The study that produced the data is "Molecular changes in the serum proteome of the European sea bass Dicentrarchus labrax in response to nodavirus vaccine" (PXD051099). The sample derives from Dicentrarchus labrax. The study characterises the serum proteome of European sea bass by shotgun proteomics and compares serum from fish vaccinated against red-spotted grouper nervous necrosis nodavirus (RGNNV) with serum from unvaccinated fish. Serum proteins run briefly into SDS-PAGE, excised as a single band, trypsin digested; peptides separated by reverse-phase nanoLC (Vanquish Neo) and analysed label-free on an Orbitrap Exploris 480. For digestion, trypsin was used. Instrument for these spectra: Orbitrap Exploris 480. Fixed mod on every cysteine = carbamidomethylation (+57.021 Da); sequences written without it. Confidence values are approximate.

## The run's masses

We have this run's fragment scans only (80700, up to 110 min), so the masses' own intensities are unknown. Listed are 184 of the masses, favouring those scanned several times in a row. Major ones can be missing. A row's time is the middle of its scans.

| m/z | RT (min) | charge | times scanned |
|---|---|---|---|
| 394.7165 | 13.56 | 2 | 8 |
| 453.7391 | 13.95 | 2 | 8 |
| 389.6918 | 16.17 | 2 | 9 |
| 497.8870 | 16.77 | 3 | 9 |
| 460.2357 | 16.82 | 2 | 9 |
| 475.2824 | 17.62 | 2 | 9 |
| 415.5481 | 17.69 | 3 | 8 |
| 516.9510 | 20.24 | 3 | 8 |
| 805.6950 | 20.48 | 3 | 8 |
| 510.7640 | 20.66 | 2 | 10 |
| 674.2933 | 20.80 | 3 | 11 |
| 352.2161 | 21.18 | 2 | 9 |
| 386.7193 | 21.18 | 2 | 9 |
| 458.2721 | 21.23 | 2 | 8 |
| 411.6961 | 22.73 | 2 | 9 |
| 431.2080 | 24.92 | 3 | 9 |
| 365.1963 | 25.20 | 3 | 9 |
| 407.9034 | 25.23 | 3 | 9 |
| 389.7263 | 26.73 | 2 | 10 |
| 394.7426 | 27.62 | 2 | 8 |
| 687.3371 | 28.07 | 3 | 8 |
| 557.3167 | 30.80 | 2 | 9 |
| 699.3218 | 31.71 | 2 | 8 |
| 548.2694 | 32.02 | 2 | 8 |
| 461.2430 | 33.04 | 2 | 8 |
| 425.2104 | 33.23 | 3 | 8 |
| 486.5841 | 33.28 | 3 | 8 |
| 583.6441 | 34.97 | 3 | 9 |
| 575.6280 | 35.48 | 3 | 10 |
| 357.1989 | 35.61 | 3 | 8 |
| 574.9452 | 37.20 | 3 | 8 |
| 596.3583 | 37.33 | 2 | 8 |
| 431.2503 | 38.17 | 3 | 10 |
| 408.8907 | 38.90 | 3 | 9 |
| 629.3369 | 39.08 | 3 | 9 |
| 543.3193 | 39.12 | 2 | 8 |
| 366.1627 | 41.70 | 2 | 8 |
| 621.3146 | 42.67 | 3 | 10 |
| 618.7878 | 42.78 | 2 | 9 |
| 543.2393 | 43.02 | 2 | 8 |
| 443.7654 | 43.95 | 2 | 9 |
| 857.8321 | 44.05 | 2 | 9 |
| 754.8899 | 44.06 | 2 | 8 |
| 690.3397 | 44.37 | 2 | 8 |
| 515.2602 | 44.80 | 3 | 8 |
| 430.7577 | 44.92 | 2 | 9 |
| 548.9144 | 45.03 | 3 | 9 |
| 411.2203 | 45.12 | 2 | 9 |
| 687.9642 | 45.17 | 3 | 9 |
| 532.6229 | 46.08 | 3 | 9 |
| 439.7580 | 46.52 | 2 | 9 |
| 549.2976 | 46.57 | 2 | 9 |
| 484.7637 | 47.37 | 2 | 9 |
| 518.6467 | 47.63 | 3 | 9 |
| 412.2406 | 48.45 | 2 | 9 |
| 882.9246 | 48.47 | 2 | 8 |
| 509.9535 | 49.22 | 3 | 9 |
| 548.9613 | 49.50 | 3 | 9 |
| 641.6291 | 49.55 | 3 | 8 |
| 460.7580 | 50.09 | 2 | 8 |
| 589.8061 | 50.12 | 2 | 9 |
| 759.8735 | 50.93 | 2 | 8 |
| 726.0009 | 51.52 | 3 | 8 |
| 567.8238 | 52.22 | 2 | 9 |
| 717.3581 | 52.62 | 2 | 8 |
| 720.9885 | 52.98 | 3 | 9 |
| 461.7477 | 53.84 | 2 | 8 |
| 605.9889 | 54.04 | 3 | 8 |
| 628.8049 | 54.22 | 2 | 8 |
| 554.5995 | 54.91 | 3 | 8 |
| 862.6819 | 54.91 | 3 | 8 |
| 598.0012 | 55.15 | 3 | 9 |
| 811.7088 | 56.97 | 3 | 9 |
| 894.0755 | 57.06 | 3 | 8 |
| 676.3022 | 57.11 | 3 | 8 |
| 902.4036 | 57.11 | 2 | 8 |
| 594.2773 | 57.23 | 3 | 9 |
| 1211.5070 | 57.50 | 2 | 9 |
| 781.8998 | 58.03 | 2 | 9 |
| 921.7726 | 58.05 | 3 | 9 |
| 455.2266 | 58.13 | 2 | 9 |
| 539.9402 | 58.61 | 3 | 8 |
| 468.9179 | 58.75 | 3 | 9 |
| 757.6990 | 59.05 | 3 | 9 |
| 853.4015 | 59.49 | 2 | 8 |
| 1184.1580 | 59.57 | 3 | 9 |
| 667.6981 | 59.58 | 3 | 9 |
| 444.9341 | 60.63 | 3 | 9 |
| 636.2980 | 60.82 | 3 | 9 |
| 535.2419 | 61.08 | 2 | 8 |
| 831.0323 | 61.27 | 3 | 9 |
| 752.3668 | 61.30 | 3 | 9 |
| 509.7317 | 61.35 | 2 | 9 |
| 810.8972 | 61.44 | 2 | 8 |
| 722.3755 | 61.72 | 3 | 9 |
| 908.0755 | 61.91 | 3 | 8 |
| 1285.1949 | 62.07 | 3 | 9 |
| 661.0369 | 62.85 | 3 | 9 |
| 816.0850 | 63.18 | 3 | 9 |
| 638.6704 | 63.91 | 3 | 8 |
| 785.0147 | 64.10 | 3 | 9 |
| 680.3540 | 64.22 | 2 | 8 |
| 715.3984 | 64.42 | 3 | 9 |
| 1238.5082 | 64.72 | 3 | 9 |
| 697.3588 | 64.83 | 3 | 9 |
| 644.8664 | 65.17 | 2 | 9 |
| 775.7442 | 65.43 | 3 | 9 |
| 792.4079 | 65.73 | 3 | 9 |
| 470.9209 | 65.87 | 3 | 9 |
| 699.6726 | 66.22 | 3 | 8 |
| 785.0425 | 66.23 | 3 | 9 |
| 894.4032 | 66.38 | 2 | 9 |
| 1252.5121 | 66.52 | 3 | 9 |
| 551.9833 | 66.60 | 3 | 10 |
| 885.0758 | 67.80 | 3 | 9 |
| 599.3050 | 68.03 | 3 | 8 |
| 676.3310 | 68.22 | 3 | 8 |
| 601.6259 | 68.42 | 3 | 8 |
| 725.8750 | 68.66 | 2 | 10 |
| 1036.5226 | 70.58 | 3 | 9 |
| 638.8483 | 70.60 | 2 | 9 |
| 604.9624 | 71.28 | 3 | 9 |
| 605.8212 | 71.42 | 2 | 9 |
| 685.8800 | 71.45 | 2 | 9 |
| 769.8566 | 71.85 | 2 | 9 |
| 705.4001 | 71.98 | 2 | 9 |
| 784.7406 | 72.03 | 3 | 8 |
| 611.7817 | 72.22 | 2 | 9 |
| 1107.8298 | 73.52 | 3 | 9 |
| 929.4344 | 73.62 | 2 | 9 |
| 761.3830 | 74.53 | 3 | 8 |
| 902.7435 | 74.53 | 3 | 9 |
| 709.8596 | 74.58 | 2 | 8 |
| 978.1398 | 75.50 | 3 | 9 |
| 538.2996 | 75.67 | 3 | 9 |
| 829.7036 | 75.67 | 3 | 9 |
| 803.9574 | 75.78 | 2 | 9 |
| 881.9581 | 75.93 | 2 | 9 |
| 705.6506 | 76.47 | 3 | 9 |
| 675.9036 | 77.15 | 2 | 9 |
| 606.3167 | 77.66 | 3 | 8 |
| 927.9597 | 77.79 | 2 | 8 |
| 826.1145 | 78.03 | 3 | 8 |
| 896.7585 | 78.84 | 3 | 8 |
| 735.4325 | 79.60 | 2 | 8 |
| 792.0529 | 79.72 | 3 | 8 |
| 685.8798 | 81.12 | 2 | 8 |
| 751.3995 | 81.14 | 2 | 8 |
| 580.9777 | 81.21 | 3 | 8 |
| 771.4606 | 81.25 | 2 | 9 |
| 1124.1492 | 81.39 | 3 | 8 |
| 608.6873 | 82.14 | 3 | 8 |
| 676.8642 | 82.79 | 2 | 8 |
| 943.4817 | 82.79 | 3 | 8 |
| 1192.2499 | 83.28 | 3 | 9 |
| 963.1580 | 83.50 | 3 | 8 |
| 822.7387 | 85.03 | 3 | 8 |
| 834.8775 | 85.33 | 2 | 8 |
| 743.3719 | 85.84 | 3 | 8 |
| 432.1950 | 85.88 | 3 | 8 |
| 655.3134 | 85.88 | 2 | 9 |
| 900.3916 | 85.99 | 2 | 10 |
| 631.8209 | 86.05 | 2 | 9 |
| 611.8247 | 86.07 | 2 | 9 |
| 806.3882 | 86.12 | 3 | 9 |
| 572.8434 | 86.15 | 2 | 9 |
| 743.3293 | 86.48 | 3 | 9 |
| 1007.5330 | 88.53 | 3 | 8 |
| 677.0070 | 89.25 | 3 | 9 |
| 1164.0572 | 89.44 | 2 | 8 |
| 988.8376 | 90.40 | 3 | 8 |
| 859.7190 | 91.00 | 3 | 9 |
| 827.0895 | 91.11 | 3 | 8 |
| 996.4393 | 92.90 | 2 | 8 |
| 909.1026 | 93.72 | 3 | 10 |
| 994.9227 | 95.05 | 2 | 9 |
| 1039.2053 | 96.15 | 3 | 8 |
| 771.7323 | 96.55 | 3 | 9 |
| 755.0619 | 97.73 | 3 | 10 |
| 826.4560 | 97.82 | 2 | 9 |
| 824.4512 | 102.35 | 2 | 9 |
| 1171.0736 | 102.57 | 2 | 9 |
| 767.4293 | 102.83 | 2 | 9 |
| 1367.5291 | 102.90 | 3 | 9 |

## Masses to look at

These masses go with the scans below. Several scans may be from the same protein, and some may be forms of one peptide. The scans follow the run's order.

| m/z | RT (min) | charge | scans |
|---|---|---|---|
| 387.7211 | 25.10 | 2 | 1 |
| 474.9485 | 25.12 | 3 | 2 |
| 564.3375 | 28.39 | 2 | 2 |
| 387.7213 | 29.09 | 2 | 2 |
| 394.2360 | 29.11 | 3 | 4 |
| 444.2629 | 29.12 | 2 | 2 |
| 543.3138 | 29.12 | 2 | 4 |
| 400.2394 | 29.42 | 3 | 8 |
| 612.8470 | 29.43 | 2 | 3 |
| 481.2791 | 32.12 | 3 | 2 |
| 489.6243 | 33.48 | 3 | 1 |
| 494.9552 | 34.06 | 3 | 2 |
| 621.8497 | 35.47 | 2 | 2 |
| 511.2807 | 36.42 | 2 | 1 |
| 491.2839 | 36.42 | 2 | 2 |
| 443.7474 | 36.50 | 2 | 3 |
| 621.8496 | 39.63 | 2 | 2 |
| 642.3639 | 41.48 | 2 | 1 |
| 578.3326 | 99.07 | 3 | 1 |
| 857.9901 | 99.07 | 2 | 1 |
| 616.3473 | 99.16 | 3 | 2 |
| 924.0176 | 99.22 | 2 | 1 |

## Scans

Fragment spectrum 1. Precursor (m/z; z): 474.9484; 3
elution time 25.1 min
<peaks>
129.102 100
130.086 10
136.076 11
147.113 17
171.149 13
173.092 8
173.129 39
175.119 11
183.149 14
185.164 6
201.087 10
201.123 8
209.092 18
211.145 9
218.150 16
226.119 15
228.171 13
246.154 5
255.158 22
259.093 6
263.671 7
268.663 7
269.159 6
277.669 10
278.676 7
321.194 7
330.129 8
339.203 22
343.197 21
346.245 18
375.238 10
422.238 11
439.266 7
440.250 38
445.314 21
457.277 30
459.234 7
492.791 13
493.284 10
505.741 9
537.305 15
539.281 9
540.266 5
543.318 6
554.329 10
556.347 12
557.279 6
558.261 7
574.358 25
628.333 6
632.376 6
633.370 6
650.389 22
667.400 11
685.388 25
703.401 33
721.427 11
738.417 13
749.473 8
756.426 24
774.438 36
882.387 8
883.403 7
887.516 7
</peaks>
Top hit: NKIT[-18.0106]PLAEEVKAK 0.40; NKITPLAE[-18.0106]EVKAK 0.35; NKITPLAEE[-18.0106]VKAK 0.10
The site of the modification is ambiguous.
Protein: Apolipoprotein A-I (LOC127362115, A0A8P4GDQ8), if the peptide is right
Identified fragments (best match): {"y1-18": 129.102, "y1-17": 130.086, "y1": 147.113, "y2-17": 201.123, "y2": 218.150, "b2-17": 226.119, "b5(2+)": 268.663, "y5-18(2+)": 278.676, "internal-AEE": 330.129, "b3-17": 339.203, "y6-18(2+)": 343.197, "y3": 346.245, "b4-17": 422.238, "b4": 439.266, "y4": 445.314, "y9(2+)": 492.791, "internal-PLAEE": 540.266, "y5-18": 556.347, "y5": 574.358, "b6-17": 632.376, "y6-18": 685.388, "y6": 703.401, "y7-18": 756.426, "y7": 774.438, "y8": 887.516}

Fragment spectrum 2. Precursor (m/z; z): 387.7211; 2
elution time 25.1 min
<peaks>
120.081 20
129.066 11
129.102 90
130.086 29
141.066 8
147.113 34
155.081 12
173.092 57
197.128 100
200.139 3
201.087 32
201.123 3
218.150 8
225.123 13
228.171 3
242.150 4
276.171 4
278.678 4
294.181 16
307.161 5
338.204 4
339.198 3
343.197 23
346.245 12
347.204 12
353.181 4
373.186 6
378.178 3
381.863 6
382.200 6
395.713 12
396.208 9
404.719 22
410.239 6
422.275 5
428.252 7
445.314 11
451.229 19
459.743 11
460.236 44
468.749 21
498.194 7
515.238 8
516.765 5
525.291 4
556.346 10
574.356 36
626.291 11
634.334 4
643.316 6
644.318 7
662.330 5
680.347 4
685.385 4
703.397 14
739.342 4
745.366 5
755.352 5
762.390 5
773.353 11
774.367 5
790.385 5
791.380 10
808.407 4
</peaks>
Top hit: AEEVKAK 0.99
Protein: Apolipoprotein A-I (LOC127362115, A0A8P4GDQ8)
Identified fragments: {"y1-18": 129.102, "y1-17": 130.086, "y1": 147.113, "a2": 173.092, "y2-18": 200.139, "b2": 201.087, "y2-17": 201.123, "y2": 218.150, "y5-18(2+)": 278.678, "y6-18(2+)": 343.197, "y3": 346.245, "internal-EVKA": 428.252, "y4": 445.314, "y5-18": 556.346, "y5": 574.356, "y6-18": 685.385, "y6": 703.397}

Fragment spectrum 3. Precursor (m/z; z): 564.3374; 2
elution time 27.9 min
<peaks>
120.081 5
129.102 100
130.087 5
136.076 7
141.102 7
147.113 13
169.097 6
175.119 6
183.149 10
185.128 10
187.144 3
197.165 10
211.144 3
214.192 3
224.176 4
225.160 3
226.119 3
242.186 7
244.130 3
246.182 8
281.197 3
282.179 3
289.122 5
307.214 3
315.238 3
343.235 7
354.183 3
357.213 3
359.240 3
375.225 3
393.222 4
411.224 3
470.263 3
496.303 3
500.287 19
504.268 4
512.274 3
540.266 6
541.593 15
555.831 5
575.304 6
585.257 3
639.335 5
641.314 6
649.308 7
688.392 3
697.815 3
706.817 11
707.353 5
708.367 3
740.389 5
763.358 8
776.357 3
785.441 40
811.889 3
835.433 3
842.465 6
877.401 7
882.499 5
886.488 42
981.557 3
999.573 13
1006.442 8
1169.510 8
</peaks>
Top hit: KITPLAEEVK 0.99
Protein: Apolipoprotein A-I (LOC127362115, A0A8P4GDQ8)
Identified fragments: {"y1-18": 129.102, "y1-17": 130.087, "y1": 147.113, "a2": 214.192, "b2-18": 224.176, "b2-17": 225.160, "b2": 242.186, "y2": 246.182, "internal-PLA": 282.179, "a3": 315.238, "b3": 343.235, "y3-18": 357.213, "y3": 375.225, "y7(2+)": 393.222, "internal-PLAE": 411.224, "y9(2+)": 500.287, "y4": 504.268, "internal-PLAEE": 540.266, "y5": 575.304, "internal-PLAEEV": 639.335, "y6": 688.392, "y7": 785.441, "b8": 882.499, "y8": 886.488, "b9": 981.557, "y9": 999.573}

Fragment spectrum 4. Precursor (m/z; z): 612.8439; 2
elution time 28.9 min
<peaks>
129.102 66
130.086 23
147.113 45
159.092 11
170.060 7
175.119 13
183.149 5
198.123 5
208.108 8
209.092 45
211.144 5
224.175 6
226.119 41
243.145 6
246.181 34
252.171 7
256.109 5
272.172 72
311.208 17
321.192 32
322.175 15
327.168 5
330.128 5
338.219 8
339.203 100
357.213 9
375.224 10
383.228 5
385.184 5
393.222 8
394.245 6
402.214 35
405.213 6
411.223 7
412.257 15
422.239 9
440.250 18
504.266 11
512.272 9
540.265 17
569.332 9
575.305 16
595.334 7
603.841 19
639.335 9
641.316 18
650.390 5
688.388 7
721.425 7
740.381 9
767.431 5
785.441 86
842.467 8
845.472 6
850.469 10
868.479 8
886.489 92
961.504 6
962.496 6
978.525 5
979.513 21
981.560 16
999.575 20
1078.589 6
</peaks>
Compared with scan 3, the neutral mass is about 97.01 Da heavier. Recurring here: scan 3's y3, y4, y5, y6, y7, y7(2+), y8 and y9. Moved by the same mass: scan 3's b2 to 339.203 (b3 here), b3 to 440.250 (b4 here), b8 to 979.513 (b9 here), b9 to 1078.589 (b10 here).
Top hit: N[-17.0265]KITPLAEEVK 0.75
Protein: Apolipoprotein A-I (LOC127362115, A0A8P4GDQ8), if the peptide is right
Identified fragments: {"y1-18": 129.102, "y1-17": 130.086, "y1": 147.113, "internal-PL-28": 183.149, "a2": 198.123, "b2-18": 208.108, "b2-17": 209.092, "internal-PL": 211.144, "b2": 226.119, "y2": 246.181, "a3": 311.208, "b3-18": 321.192, "b3-17": 322.175, "internal-AEE": 330.128, "b3": 339.203, "y3-18": 357.213, "y3": 375.224, "internal-TPLA": 383.228, "y7(2+)": 393.222, "internal-PLAE": 411.223, "a4": 412.257, "b4-18": 422.239, "b4": 440.250, "y4": 504.266, "internal-PLAEE": 540.265, "y5": 575.305, "p-18(2+)": 603.841, "internal-PLAEEV": 639.335, "b6": 650.390, "y6": 688.388, "b7": 721.425, "y7-18": 767.431, "y7": 785.441, "b8": 850.469, "y8-18": 868.479, "y8": 886.489, "b9-18": 961.504, "b9": 979.513, "y9-18": 981.560, "y9": 999.575, "b10": 1078.589}

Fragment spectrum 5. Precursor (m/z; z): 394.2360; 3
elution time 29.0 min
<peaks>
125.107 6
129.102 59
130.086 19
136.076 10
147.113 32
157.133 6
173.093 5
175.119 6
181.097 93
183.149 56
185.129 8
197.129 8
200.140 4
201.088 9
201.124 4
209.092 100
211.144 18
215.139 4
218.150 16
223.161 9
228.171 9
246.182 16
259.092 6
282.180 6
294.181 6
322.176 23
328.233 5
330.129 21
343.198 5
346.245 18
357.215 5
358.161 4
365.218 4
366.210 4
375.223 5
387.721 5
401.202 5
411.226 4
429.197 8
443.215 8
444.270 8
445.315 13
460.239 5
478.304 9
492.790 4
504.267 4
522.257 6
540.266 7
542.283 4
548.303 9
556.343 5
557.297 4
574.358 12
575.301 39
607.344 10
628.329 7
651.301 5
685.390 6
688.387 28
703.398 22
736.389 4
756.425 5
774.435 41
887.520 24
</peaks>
Relative to scan 2, the neutral mass is about 406.26 Da heavier. Recurring here: that scan's y1, y2, y3, y4, y5 and y6. Moved by the same mass: scan 2's b2 to 607.344 (b6 here).
Top hit: IT[-18.0106]PLAEEVKAK 0.85
Protein: Apolipoprotein A-I (LOC127362115, A0A8P4GDQ8)
Identified fragments: {"y1-18": 129.102, "y1-17": 130.086, "y1": 147.113, "b2": 197.129, "y2-18": 200.140, "y2-17": 201.124, "y2": 218.150, "y4(2+)": 223.161, "internal-PLA": 282.180, "b3": 294.181, "y3-18": 328.233, "internal-AEE": 330.129, "y6-18(2+)": 343.198, "y3": 346.245, "internal-EVK": 357.215, "internal-EEV": 358.161, "internal-T[-18.0106]PLA": 365.218, "y7(2+)": 387.721, "internal-PLAE": 411.226, "internal-AEEV": 429.197, "internal-LAEE": 443.215, "y4": 445.315, "b5": 478.304, "y9(2+)": 492.790, "internal-PLAEE": 540.266, "y5-18": 556.343, "y5": 574.358, "b6": 607.344, "y6-18": 685.390, "y6": 703.398, "b7": 736.389, "y7-18": 756.425, "y7": 774.435, "y8": 887.520}

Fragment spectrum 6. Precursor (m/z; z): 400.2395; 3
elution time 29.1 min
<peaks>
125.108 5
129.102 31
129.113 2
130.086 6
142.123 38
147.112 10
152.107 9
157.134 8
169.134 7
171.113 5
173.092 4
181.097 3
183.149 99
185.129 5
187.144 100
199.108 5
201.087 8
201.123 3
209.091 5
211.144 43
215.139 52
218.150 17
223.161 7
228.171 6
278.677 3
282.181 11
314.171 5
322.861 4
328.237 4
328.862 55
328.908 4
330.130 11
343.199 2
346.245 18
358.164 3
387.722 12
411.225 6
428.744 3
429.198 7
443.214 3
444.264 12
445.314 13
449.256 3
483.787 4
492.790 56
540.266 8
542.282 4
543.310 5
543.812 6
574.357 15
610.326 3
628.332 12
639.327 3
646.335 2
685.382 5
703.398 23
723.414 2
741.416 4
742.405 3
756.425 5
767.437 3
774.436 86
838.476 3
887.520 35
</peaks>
Compared with scan 5, the neutral mass is about 18.01 Da heavier. Shared peaks include that scan's y4, y4(2+), y5, y6, y7, y7(2+), y8 and y9(2+). Shifted by that mass: that scan's b2 to 215.139.
Top hit: ITPLAEEVKAK 0.99
Protein: Apolipoprotein A-I (LOC127362115, A0A8P4GDQ8)
Identified fragments: {"y1-18": 129.102, "y1-17": 130.086, "y1": 147.112, "internal-LA-28": 157.134, "internal-TP-28": 171.113, "internal-AE-28": 173.092, "internal-TP-18": 181.097, "internal-PL-28": 183.149, "internal-LA": 185.129, "a2": 187.144, "internal-TP": 199.108, "internal-AE": 201.087, "y2-17": 201.123, "internal-PL": 211.144, "b2": 215.139, "y2": 218.150, "y4(2+)": 223.161, "internal-VK": 228.171, "y5-18(2+)": 278.677, "internal-PLA": 282.181, "internal-LAE": 314.171, "y3-18": 328.237, "y9(3+)": 328.862, "internal-AEE": 330.130, "y6-18(2+)": 343.199, "y3": 346.245, "internal-EEV": 358.164, "y7(2+)": 387.722, "internal-PLAE": 411.225, "internal-AEEV": 429.198, "internal-LAEE": 443.214, "y8(2+)": 444.264, "y4": 445.314, "y9-18(2+)": 483.787, "y9(2+)": 492.790, "internal-PLAEE": 540.266, "y10(2+)": 543.310, "y5": 574.357, "y6-18": 685.382, "y6": 703.398, "y7-18": 756.425, "y7": 774.436, "y8": 887.520}

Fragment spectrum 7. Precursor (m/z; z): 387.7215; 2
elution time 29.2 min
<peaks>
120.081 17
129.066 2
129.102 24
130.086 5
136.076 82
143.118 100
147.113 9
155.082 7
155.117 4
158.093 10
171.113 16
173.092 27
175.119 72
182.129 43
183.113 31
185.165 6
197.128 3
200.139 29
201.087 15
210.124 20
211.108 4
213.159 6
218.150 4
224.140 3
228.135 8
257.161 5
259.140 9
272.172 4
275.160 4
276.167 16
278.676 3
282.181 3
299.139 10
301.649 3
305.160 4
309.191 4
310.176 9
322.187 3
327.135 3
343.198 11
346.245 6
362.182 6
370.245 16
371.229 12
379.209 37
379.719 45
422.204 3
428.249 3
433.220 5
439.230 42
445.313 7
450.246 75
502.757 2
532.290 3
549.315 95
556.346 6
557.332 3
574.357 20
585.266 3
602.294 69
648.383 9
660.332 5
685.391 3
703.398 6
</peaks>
The same precursor as scan 2, but 4 min later. Recurring here: that scan's b2, y1, y2, y3, y4, y5 and y6.
Top hit: AEEVKAK 0.90
Protein: Apolipoprotein A-I (LOC127362115, A0A8P4GDQ8)
Identified fragments: {"y1-18": 129.102, "y1-17": 130.086, "y1": 147.113, "a2": 173.092, "y2-18": 200.139, "b2": 201.087, "y2": 218.150, "y5-18(2+)": 278.676, "y6-18(2+)": 343.198, "y3": 346.245, "p-17(2+)": 379.209, "y4": 445.313, "y5-18": 556.346, "y5-17": 557.332, "y5": 574.357, "y6-18": 685.391, "y6": 703.398}

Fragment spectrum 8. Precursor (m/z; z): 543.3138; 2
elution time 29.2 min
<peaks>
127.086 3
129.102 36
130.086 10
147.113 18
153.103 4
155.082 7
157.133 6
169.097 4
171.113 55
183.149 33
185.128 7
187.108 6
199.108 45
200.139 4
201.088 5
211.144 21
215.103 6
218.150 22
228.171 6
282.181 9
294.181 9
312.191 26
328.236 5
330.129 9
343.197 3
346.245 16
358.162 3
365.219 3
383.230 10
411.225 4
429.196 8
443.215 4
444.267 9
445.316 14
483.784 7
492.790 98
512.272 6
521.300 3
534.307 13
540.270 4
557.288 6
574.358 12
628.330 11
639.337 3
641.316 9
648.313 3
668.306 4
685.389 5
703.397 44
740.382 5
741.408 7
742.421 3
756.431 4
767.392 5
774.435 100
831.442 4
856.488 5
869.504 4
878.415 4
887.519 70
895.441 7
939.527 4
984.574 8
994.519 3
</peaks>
Against scan 6, this peptide measures about 113.08 Da lighter. Shared peaks include scan 6's y3, y4, y5, y6, y7, y8, y8(2+) and y9(2+).
Top hit: TPLAEEVKAK 0.99
Protein: Apolipoprotein A-I (LOC127362115, A0A8P4GDQ8)
Identified fragments: {"y1-18": 129.102, "y1-17": 130.086, "y1": 147.113, "internal-LA-28": 157.133, "a2": 171.113, "internal-PL-28": 183.149, "internal-LA": 185.128, "b2": 199.108, "y2-18": 200.139, "internal-AE": 201.088, "internal-PL": 211.144, "y2": 218.150, "internal-VK": 228.171, "internal-PLA": 282.181, "b3-18": 294.181, "b3": 312.191, "y3-18": 328.236, "internal-AEE": 330.129, "y6-18(2+)": 343.197, "y3": 346.245, "internal-EEV": 358.162, "b4-18": 365.219, "b4": 383.230, "internal-PLAE": 411.225, "internal-AEEV": 429.196, "internal-LAEE": 443.215, "y8(2+)": 444.267, "y4": 445.316, "y9-18(2+)": 483.784, "y9(2+)": 492.790, "b5": 512.272, "p-18(2+)": 534.307, "internal-PLAEE": 540.270, "y5": 574.358, "internal-PLAEEV": 639.337, "b6": 641.316, "y6-18": 685.389, "y6": 703.397, "b7": 740.382, "y7-18": 756.431, "y7": 774.435, "y8-18": 869.504, "y8": 887.519, "y9": 984.574}

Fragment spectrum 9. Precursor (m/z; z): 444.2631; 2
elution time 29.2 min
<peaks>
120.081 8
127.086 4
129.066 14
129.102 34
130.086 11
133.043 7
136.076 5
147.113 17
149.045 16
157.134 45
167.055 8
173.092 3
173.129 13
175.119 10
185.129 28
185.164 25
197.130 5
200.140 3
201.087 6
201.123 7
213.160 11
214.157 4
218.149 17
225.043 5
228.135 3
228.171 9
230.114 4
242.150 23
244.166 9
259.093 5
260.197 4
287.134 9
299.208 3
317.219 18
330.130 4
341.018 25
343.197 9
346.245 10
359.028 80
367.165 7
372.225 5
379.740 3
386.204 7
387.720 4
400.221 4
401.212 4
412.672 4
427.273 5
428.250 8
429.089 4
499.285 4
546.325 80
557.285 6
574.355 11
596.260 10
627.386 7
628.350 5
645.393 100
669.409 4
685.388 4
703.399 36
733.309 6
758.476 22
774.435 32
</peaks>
Compared with scan 7, this peptide measures about 113.08 Da heavier. Shared peaks include scan 7's y1, y2, y3, y5 and y6.
Top hit: LAEEVKAK 0.99
Protein: Apolipoprotein A-I (LOC127362115, A0A8P4GDQ8)
Identified fragments: {"y1-18": 129.102, "y1-17": 130.086, "y1": 147.113, "a2": 157.134, "b2": 185.129, "y2-18": 200.140, "y2-17": 201.123, "y2": 218.149, "internal-VKA": 299.208, "internal-AEE": 330.130, "y6-18(2+)": 343.197, "y3": 346.245, "y7(2+)": 387.720, "internal-EVKA": 428.250, "y5": 574.355, "y6-18": 685.388, "y6": 703.399, "y7": 774.435}

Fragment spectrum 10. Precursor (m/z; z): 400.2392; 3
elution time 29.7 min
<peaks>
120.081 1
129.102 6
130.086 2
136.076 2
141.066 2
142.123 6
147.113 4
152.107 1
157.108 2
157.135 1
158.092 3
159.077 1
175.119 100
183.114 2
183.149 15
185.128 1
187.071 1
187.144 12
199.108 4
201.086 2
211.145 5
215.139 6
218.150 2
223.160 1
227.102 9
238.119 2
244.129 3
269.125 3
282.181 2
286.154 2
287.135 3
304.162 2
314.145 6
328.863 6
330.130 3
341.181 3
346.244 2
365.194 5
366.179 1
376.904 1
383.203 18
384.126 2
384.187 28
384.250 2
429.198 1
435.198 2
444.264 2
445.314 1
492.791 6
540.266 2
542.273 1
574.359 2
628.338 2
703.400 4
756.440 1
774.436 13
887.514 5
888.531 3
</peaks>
The same precursor as scan 6. The peaks in common include scan 6's y4(2+), y5, y6, y7, y8, y8(2+), y9(2+) and y9(3+).
Top hit: ITPLAEEVKAK 0.99
Protein: Apolipoprotein A-I (LOC127362115, A0A8P4GDQ8)
Identified fragments: {"y1-18": 129.102, "y1-17": 130.086, "y1": 147.113, "a2": 187.144, "b2": 215.139, "y2": 218.150, "y4(2+)": 223.160, "y9(3+)": 328.863, "y3": 346.244, "y8(2+)": 444.264, "y4": 445.314, "y9(2+)": 492.791, "y5": 574.359, "y6": 703.400, "y7": 774.436, "y8": 887.514}

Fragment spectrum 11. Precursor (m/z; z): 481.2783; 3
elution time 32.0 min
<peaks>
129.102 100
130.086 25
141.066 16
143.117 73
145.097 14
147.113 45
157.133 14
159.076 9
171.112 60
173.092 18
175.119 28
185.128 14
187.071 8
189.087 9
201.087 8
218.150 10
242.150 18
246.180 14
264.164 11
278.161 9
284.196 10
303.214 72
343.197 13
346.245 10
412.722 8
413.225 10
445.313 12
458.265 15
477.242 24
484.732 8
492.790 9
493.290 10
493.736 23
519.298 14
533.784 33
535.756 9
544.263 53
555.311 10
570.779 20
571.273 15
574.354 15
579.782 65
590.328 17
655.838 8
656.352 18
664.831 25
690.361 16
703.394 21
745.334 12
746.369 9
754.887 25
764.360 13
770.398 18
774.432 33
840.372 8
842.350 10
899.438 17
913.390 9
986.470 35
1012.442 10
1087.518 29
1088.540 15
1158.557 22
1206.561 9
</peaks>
Against scan 6, this peptide measures about 243.12 Da heavier. Shared peaks include scan 6's y1, y2, y3, y4, y5, y6, y7 and y9(2+). Moved by the same mass: that scan's b2 to 458.265 (b4 here).
Top hit: N[+0.9840]KITPLAEEVKAK 0.98
Protein: Apolipoprotein A-I (LOC127362115, A0A8P4GDQ8)
Identified fragments: {"y1-18": 129.102, "y1-17": 130.086, "y1": 147.113, "y2": 218.150, "b5(2+)": 278.161, "y6-18(2+)": 343.197, "y3": 346.245, "y4": 445.313, "b4": 458.265, "y9(2+)": 492.790, "y9(2+) isotope": 493.290, "b5": 555.311, "y5": 574.354, "y6": 703.394, "y7": 774.432}

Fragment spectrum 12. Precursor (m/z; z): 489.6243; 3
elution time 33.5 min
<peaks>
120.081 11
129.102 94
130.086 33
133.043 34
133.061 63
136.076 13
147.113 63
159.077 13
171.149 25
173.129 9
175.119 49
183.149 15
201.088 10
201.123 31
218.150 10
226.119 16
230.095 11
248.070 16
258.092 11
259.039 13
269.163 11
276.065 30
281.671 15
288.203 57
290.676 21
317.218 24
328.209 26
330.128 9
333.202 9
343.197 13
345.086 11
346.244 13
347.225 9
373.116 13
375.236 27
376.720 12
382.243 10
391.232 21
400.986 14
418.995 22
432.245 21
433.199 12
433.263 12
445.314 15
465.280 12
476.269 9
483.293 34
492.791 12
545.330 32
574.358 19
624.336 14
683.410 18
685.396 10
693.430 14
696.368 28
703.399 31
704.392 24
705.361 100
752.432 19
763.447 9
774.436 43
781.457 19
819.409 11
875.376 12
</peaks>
Compared with scan 11, this peptide measures about 25.04 Da heavier. Recurring here: scan 11's y1, y2, y3, y4, y5, y6, y7 and y9(2+). Shifted by that mass, divided by the ion's charge: scan 11's b4 to 483.293, b5(2+) to 290.676.
Top hit: [+26.0157]-NKITPLAEEVKAK 0.85
Protein: Apolipoprotein A-I (LOC127362115, A0A8P4GDQ8)
Identified fragments: {"y1-18": 129.102, "y1-17": 130.086, "y1": 147.113, "y2-17": 201.123, "y2": 218.150, "b2": 269.163, "b5-18(2+)": 281.671, "b5(2+)": 290.676, "internal-AEE": 330.128, "y6-18(2+)": 343.197, "y3": 346.244, "b3": 382.243, "y4": 445.314, "b4-18": 465.280, "b4": 483.293, "y9(2+)": 492.791, "y5": 574.358, "b6": 693.430, "y6": 703.399, "y7": 774.436}

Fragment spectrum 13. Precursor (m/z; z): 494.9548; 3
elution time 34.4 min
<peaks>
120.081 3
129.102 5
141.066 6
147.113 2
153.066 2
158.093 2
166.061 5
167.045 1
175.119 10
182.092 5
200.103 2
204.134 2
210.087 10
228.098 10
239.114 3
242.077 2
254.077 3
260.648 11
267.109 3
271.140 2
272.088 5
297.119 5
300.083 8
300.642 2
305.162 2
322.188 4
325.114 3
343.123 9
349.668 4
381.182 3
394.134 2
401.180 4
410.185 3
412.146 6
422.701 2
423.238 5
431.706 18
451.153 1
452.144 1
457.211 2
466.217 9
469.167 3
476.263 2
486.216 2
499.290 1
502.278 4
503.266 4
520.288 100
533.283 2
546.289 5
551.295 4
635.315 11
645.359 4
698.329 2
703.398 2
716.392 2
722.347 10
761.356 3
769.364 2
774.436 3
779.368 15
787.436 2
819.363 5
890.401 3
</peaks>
Top hit: [+42.0106]-NKITPLAEEVKAK 0.30
Protein: Apolipoprotein A-I (LOC127362115, A0A8P4GDQ8), if the peptide is right
Identified fragments: {"y1-18": 129.102, "y1": 147.113, "b4": 499.290, "y6": 703.398, "y7": 774.436}

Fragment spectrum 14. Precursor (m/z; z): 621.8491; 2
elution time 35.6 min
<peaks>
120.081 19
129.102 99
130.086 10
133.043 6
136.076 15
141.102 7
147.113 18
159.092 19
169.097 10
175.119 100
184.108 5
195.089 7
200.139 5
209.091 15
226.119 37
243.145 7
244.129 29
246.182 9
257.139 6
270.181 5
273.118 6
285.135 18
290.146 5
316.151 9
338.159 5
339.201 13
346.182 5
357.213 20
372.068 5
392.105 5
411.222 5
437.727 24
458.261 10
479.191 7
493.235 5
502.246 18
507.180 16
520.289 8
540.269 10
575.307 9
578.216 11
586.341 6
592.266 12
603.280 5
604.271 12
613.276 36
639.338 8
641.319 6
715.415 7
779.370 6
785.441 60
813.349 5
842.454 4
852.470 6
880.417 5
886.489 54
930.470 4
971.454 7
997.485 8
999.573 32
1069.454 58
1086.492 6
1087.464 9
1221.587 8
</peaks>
Against scan 11, the neutral mass is about 199.13 Da lighter. The peaks in common include scan 11's b4 and y1. Shifted by that mass: scan 11's y4 to 246.182 (y2 here), y7 to 575.307 (y5 here).
Top hit: N[+0.9840]KITPLAEEVK 0.99
Protein: Apolipoprotein A-I (LOC127362115, A0A8P4GDQ8)
Identified fragments: {"y1-18": 129.102, "y1-17": 130.086, "y1": 147.113, "b2-18": 226.119, "b2": 244.129, "y2": 246.182, "b3-18": 339.201, "b3": 357.213, "internal-PLAE": 411.222, "b4": 458.261, "internal-PLAEE": 540.269, "y5": 575.307, "internal-PLAEEV": 639.338, "y7": 785.441, "y8": 886.489, "y9": 999.573}

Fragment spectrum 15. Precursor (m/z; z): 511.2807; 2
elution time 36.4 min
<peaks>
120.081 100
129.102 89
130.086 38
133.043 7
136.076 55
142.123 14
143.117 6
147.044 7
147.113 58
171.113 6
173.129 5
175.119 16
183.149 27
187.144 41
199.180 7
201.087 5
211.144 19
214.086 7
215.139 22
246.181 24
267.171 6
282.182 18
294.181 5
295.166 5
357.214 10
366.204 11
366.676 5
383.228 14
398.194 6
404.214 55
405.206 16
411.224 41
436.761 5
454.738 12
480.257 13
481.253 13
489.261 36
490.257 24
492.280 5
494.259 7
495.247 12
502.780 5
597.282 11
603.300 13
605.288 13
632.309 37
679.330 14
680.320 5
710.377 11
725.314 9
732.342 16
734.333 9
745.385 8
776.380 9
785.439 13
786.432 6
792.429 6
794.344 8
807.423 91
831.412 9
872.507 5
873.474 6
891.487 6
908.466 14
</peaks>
Against scan 3, this peptide measures about 106.11 Da lighter. Shared peaks include that scan's y1 and y2. Moved by the same mass: that scan's b8 to 776.380 (b7 here).
Top hit: ITPLAEEVK plus a sodium ion in place of a proton (+21.982 Da), site not determined 0.90
Protein: Apolipoprotein A-I (LOC127362115, A0A8P4GDQ8)
Identified fragments: {"y1-18": 129.102, "y1-17": 130.086, "y1": 147.113, "a2": 187.144, "b2": 215.139, "y2": 246.181, "internal-PLA": 282.182, "b3-18": 294.181, "y3-18": 357.214, "internal-TPLA": 383.228, "y7(2+)": 404.214, "y8(2+)": 454.738, "y5": 597.282, "b7": 776.380, "y7": 807.423, "y8": 908.466}

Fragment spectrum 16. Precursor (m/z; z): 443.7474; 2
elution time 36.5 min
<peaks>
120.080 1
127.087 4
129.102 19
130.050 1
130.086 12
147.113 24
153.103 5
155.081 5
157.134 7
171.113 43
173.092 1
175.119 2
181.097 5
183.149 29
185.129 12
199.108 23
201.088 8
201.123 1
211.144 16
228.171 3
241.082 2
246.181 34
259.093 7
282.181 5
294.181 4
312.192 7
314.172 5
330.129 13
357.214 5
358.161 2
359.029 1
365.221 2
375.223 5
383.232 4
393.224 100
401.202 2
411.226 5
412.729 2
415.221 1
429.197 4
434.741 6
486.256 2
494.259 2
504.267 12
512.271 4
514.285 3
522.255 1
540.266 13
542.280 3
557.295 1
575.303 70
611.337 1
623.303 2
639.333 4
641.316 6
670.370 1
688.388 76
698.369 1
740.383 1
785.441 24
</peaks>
Against scan 8, the neutral mass is about 199.13 Da lighter. Shared peaks include that scan's b2, b3, b4, b5, b6, b7 and y1. Shifted by that mass: scan 8's y4 to 246.181 (y2 here), y5 to 375.223 (y3 here), y6 to 504.267 (y4 here), y7 to 575.303 (y5 here), y8 to 688.388 (y6 here).
Top hit: TPLAEEVK 0.99
Protein: Apolipoprotein A-I (LOC127362115, A0A8P4GDQ8)
Identified fragments: {"y1-18": 129.102, "y1-17": 130.086, "y1": 147.113, "internal-LA-28": 157.134, "a2": 171.113, "internal-AE-28": 173.092, "b2-18": 181.097, "internal-PL-28": 183.149, "internal-LA": 185.129, "b2": 199.108, "internal-AE": 201.088, "internal-PL": 211.144, "y2-18": 228.171, "internal-EE-18": 241.082, "y2": 246.181, "internal-EE": 259.093, "internal-PLA": 282.181, "b3-18": 294.181, "b3": 312.192, "internal-LAE": 314.172, "internal-AEE": 330.129, "y3-18": 357.214, "internal-EEV": 358.161, "b4-18": 365.221, "y3": 375.223, "b4": 383.232, "y7(2+)": 393.224, "internal-PLAE": 411.226, "internal-AEEV": 429.197, "p-18(2+)": 434.741, "y4-18": 486.256, "b5-18": 494.259, "y4": 504.267, "b5": 512.271, "internal-PLAEE": 540.266, "y5-18": 557.295, "y5": 575.303, "b6-18": 623.303, "internal-PLAEEV": 639.333, "b6": 641.316, "y6": 688.388, "b7": 740.383, "y7": 785.441}

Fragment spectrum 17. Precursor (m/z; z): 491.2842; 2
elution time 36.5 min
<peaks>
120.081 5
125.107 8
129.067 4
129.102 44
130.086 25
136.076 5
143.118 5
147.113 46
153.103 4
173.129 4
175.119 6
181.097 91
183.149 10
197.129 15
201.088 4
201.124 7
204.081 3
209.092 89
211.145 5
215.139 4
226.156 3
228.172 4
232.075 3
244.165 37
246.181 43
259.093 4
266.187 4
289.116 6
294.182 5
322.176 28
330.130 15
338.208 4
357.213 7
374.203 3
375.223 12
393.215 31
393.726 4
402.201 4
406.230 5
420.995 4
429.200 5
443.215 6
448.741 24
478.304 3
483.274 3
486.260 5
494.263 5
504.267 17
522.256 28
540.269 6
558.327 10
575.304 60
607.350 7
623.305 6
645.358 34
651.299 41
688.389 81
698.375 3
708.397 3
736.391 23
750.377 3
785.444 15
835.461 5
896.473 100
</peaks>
Relative to scan 5, the neutral mass is about 199.13 Da lighter. The peaks in common include scan 5's b2, b3, b5, b6, b7 and y1. Shifted by that mass: scan 5's y4 to 246.181 (y2 here), y5 to 375.223 (y3 here), y6 to 504.267 (y4 here), y7 to 575.304 (y5 here), y8 to 688.389 (y6 here).
Top hit: IT[-18.0106]PLAEEVK 0.90
Protein: Apolipoprotein A-I (LOC127362115, A0A8P4GDQ8)
Identified fragments: {"y1-18": 129.102, "y1-17": 130.086, "y1": 147.113, "b2": 197.129, "y2-18": 228.172, "y2": 246.181, "a3": 266.187, "b3": 294.182, "internal-AEE": 330.130, "y3-18": 357.213, "y3": 375.223, "internal-AEEV": 429.200, "internal-LAEE": 443.215, "b5": 478.304, "y4-18": 486.260, "y4": 504.267, "internal-PLAEE": 540.269, "y5": 575.304, "b6": 607.350, "y6": 688.389, "a7": 708.397, "b7": 736.391, "y7": 785.444, "b8": 835.461}

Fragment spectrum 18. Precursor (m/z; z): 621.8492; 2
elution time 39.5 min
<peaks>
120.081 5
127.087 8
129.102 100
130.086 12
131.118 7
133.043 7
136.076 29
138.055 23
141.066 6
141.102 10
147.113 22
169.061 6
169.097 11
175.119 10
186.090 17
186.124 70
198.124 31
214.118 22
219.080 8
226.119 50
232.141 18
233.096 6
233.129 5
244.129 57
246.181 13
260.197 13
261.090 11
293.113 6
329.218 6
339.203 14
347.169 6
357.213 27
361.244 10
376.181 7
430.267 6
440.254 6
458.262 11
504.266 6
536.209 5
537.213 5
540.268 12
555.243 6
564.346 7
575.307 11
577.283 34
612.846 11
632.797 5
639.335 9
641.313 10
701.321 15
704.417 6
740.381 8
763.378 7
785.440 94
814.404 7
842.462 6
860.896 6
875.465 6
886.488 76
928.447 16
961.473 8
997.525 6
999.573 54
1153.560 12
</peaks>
The same precursor as scan 14, but 4 min later. Shared peaks include scan 14's b3, b4, y1, y2, y5, y7, y8 and y9.
Top hit: N[+0.9840]KITPLAEEVK 0.99
Protein: Apolipoprotein A-I (LOC127362115, A0A8P4GDQ8)
Identified fragments: {"y1-18": 129.102, "y1-17": 130.086, "y1": 147.113, "b2-18": 226.119, "b2": 244.129, "y2": 246.181, "a3": 329.218, "b3-18": 339.203, "b3": 357.213, "a4": 430.267, "b4-18": 440.254, "b4": 458.262, "y4": 504.266, "internal-PLAEE": 540.268, "y5": 575.307, "p-18(2+)": 612.846, "internal-PLAEEV": 639.335, "y7": 785.440, "y8": 886.488, "b9": 997.525, "y9": 999.573}

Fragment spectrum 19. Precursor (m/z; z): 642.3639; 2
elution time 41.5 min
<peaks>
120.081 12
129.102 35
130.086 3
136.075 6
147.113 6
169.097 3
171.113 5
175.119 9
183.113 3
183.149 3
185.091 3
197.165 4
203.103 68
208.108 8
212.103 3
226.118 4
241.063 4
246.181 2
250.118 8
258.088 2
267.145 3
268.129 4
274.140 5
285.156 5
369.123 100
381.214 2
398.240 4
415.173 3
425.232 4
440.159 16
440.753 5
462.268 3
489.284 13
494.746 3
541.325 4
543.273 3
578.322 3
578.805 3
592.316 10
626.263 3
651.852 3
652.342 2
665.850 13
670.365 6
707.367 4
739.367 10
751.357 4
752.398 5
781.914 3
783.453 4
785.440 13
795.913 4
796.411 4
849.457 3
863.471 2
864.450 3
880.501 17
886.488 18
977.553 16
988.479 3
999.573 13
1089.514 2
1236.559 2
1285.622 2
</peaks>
Relative to scan 18, the neutral mass is about 41.03 Da heavier. The peaks in common include scan 18's y1, y2, y7, y8 and y9. Moved by the same mass: that scan's b2 to 285.156, b3 to 398.240.
Top hit: [+42.0106]-NKITPLAEEVK 0.85
Protein: Apolipoprotein A-I (LOC127362115, A0A8P4GDQ8)
Identified fragments: {"y1-18": 129.102, "y1-17": 130.086, "y1": 147.113, "y2": 246.181, "b2-18": 267.145, "b2-17": 268.129, "b2": 285.156, "b3-17": 381.214, "b3": 398.240, "y7": 785.440, "y8": 886.488, "y9": 999.573}

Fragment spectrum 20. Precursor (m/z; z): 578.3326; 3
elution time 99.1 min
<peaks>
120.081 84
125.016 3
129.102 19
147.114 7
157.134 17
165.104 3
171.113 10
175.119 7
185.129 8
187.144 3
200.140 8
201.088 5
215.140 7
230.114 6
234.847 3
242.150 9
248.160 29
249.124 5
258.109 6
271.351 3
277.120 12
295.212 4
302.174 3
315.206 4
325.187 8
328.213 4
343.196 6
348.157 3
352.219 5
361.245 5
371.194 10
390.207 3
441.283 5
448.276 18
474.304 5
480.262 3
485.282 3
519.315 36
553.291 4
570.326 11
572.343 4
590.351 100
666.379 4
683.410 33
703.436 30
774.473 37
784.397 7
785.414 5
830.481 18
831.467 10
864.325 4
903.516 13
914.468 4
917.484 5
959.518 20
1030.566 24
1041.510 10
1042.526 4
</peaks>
Top hit: AKLQEIFEAIAASITK 0.99
Protein: Apolipoprotein A-I (LOC127362115, A0A8P4GDQ8)
Identified fragments: {"immonium F": 120.081, "y1-18": 129.102, "y1": 147.114, "internal-AI-28": 157.134, "internal-AI": 185.129, "internal-IT-28": 187.144, "b2": 200.140, "internal-EA": 201.088, "internal-IT": 215.140, "internal-AAS": 230.114, "internal-LQ": 242.150, "y2": 248.160, "internal-FE-28": 249.124, "internal-QE": 258.109, "internal-FE": 277.120, "b3-18": 295.212, "internal-SIT": 302.174, "internal-IAAS": 343.196, "internal-FEA": 348.157, "y7(2+)": 352.219, "y3": 361.245, "internal-LQE": 371.194, "b4": 441.283, "y4": 448.276, "b8(2+)": 480.262, "y5": 519.315, "b5-17": 553.291, "b5": 570.326, "y6-18": 572.343, "y6": 590.351, "b6-17": 666.379, "b6": 683.410, "y7": 703.436, "y8": 774.473, "b7": 830.481, "y9": 903.516, "b8": 959.518, "b9": 1030.566}

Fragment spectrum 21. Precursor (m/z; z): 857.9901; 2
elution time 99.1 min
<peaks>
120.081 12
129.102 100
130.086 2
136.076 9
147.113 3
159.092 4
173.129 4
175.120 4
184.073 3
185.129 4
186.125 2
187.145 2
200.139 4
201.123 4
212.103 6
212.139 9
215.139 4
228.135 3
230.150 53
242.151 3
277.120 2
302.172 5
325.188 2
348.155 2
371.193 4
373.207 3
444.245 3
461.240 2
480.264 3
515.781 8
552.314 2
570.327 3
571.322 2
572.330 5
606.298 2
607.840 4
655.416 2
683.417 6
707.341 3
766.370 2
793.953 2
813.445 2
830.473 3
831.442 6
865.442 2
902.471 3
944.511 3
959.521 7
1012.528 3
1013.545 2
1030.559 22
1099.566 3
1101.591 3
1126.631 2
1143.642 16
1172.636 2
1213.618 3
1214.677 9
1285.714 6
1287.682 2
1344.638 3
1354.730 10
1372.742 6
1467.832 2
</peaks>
Top hit: unknown

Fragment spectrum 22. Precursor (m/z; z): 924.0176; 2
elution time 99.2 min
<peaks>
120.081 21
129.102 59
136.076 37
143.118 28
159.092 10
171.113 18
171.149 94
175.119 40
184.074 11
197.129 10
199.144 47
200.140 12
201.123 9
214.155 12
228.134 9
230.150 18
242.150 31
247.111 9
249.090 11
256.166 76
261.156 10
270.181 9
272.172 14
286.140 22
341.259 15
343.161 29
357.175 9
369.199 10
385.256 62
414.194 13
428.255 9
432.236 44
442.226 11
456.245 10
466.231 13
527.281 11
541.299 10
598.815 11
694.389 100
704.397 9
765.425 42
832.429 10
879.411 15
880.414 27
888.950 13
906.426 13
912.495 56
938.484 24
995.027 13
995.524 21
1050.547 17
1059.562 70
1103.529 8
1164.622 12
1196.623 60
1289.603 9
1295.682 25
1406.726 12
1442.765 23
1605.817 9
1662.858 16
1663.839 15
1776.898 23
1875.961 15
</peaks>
Compared with scan 20, this peptide measures about 114.04 Da heavier. Recurring here: scan 20's b2. Shifted by that mass: that scan's y1 to 261.156 (y2 here), y6 to 704.397 (y7 here).
Top hit: AKLQEIFEAIAASITKN 0.85
Protein: Apolipoprotein A-I (LOC127362115, A0A8P4GDQ8)
Identified fragments: {"immonium F": 120.081, "b2": 200.140, "y2": 261.156, "y7": 704.397, "y11": 1164.622, "y13": 1406.726}

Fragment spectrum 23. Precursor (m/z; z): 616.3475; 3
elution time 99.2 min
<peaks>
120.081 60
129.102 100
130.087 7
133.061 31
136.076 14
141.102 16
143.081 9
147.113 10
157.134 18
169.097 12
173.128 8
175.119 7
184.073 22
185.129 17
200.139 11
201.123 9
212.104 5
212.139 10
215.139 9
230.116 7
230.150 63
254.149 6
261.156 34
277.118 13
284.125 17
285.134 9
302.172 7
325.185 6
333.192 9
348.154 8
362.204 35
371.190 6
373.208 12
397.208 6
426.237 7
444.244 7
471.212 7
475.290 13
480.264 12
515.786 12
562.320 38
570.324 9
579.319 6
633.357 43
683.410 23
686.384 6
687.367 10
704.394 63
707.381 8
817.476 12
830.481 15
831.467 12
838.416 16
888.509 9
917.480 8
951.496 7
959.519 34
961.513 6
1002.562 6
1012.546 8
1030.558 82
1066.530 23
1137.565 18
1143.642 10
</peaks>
Same neutral mass as scan 22, in a different charge state and at about the same time. The peaks in common include scan 22's b2, y2 and y7.
Top hit: AKLQEIFEAIAASITKN 0.99
Protein: Apolipoprotein A-I (LOC127362115, A0A8P4GDQ8)
Identified fragments: {"immonium F": 120.081, "y1": 133.061, "internal-AA": 143.081, "internal-AI-28": 157.134, "internal-SI-28": 173.128, "internal-AI": 185.129, "b2": 200.139, "internal-SI": 201.123, "internal-AAS-18": 212.104, "b4-18(2+)": 212.139, "internal-IT": 215.139, "internal-AAS": 230.116, "internal-TK": 230.150, "y2": 261.156, "internal-FE": 277.118, "internal-SIT": 302.172, "internal-FEA": 348.154, "y3": 362.204, "internal-LQE": 371.190, "internal-ASIT": 373.208, "y4": 475.290, "b8(2+)": 480.264, "b9(2+)": 515.786, "y5": 562.320, "b5": 570.324, "y6": 633.357, "b6": 683.410, "y7-18": 686.384, "y7-17": 687.367, "y7": 704.394, "y8": 817.476, "b7": 830.481, "y9": 888.509, "b8": 959.519, "a9": 1002.562, "b9-18": 1012.546, "b9": 1030.558, "b10": 1143.642}

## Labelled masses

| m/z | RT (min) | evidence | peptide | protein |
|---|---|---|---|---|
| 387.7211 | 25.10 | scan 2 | AEEVKAK | Apolipoprotein A-I (A0A8P4GDQ8) |
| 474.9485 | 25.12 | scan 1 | NKIT[-18.0106]PLAEEVKAK (only a guess) | Apolipoprotein A-I (A0A8P4GDQ8), if the peptide is right |
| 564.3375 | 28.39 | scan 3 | KITPLAEEVK | Apolipoprotein A-I (A0A8P4GDQ8) |
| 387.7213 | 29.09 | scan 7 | AEEVKAK | Apolipoprotein A-I (A0A8P4GDQ8) |
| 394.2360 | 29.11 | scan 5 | IT[-18.0106]PLAEEVKAK | Apolipoprotein A-I (A0A8P4GDQ8) |
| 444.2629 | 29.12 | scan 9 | LAEEVKAK | Apolipoprotein A-I (A0A8P4GDQ8) |
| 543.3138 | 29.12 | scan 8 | TPLAEEVKAK | Apolipoprotein A-I (A0A8P4GDQ8) |
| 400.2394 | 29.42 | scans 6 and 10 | ITPLAEEVKAK | Apolipoprotein A-I (A0A8P4GDQ8) |
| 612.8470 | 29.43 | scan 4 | N[-17.0265]KITPLAEEVK (uncertain) | Apolipoprotein A-I (A0A8P4GDQ8), if the peptide is right |
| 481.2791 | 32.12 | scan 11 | N[+0.9840]KITPLAEEVKAK | Apolipoprotein A-I (A0A8P4GDQ8) |
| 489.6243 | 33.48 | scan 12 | [+26.0157]-NKITPLAEEVKAK | Apolipoprotein A-I (A0A8P4GDQ8) |
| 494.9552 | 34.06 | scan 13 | [+42.0106]-NKITPLAEEVKAK (only a guess) | Apolipoprotein A-I (A0A8P4GDQ8), if the peptide is right |
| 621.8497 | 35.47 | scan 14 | N[+0.9840]KITPLAEEVK | Apolipoprotein A-I (A0A8P4GDQ8) |
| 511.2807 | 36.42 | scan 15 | ITPLAEEVK, carrying a sodium ion in place of a proton (+21.982 Da) at an undetermined site | Apolipoprotein A-I (A0A8P4GDQ8) |
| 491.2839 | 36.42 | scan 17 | IT[-18.0106]PLAEEVK | Apolipoprotein A-I (A0A8P4GDQ8) |
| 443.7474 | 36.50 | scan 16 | TPLAEEVK | Apolipoprotein A-I (A0A8P4GDQ8) |
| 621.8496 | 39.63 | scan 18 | N[+0.9840]KITPLAEEVK | Apolipoprotein A-I (A0A8P4GDQ8) |
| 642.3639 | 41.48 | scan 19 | [+42.0106]-NKITPLAEEVK | Apolipoprotein A-I (A0A8P4GDQ8) |
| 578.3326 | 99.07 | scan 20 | AKLQEIFEAIAASITK | Apolipoprotein A-I (A0A8P4GDQ8) |
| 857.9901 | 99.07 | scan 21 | unassigned | - |
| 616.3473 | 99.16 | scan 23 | AKLQEIFEAIAASITKN | Apolipoprotein A-I (A0A8P4GDQ8) |
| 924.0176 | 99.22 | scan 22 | AKLQEIFEAIAASITKN | Apolipoprotein A-I (A0A8P4GDQ8) |

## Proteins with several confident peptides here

- Scans 2, 3, 5, 6, 7, 8, 9, 10, 11, 12, 14, 15, 16, 17, 18, 19, 20, 22 and 23: 11 peptides of Apolipoprotein A-I (LOC127362115, A0A8P4GDQ8). These scans cover residues 236-263 of its 263 residues. Scans 1, 4 and 13 may belong here too.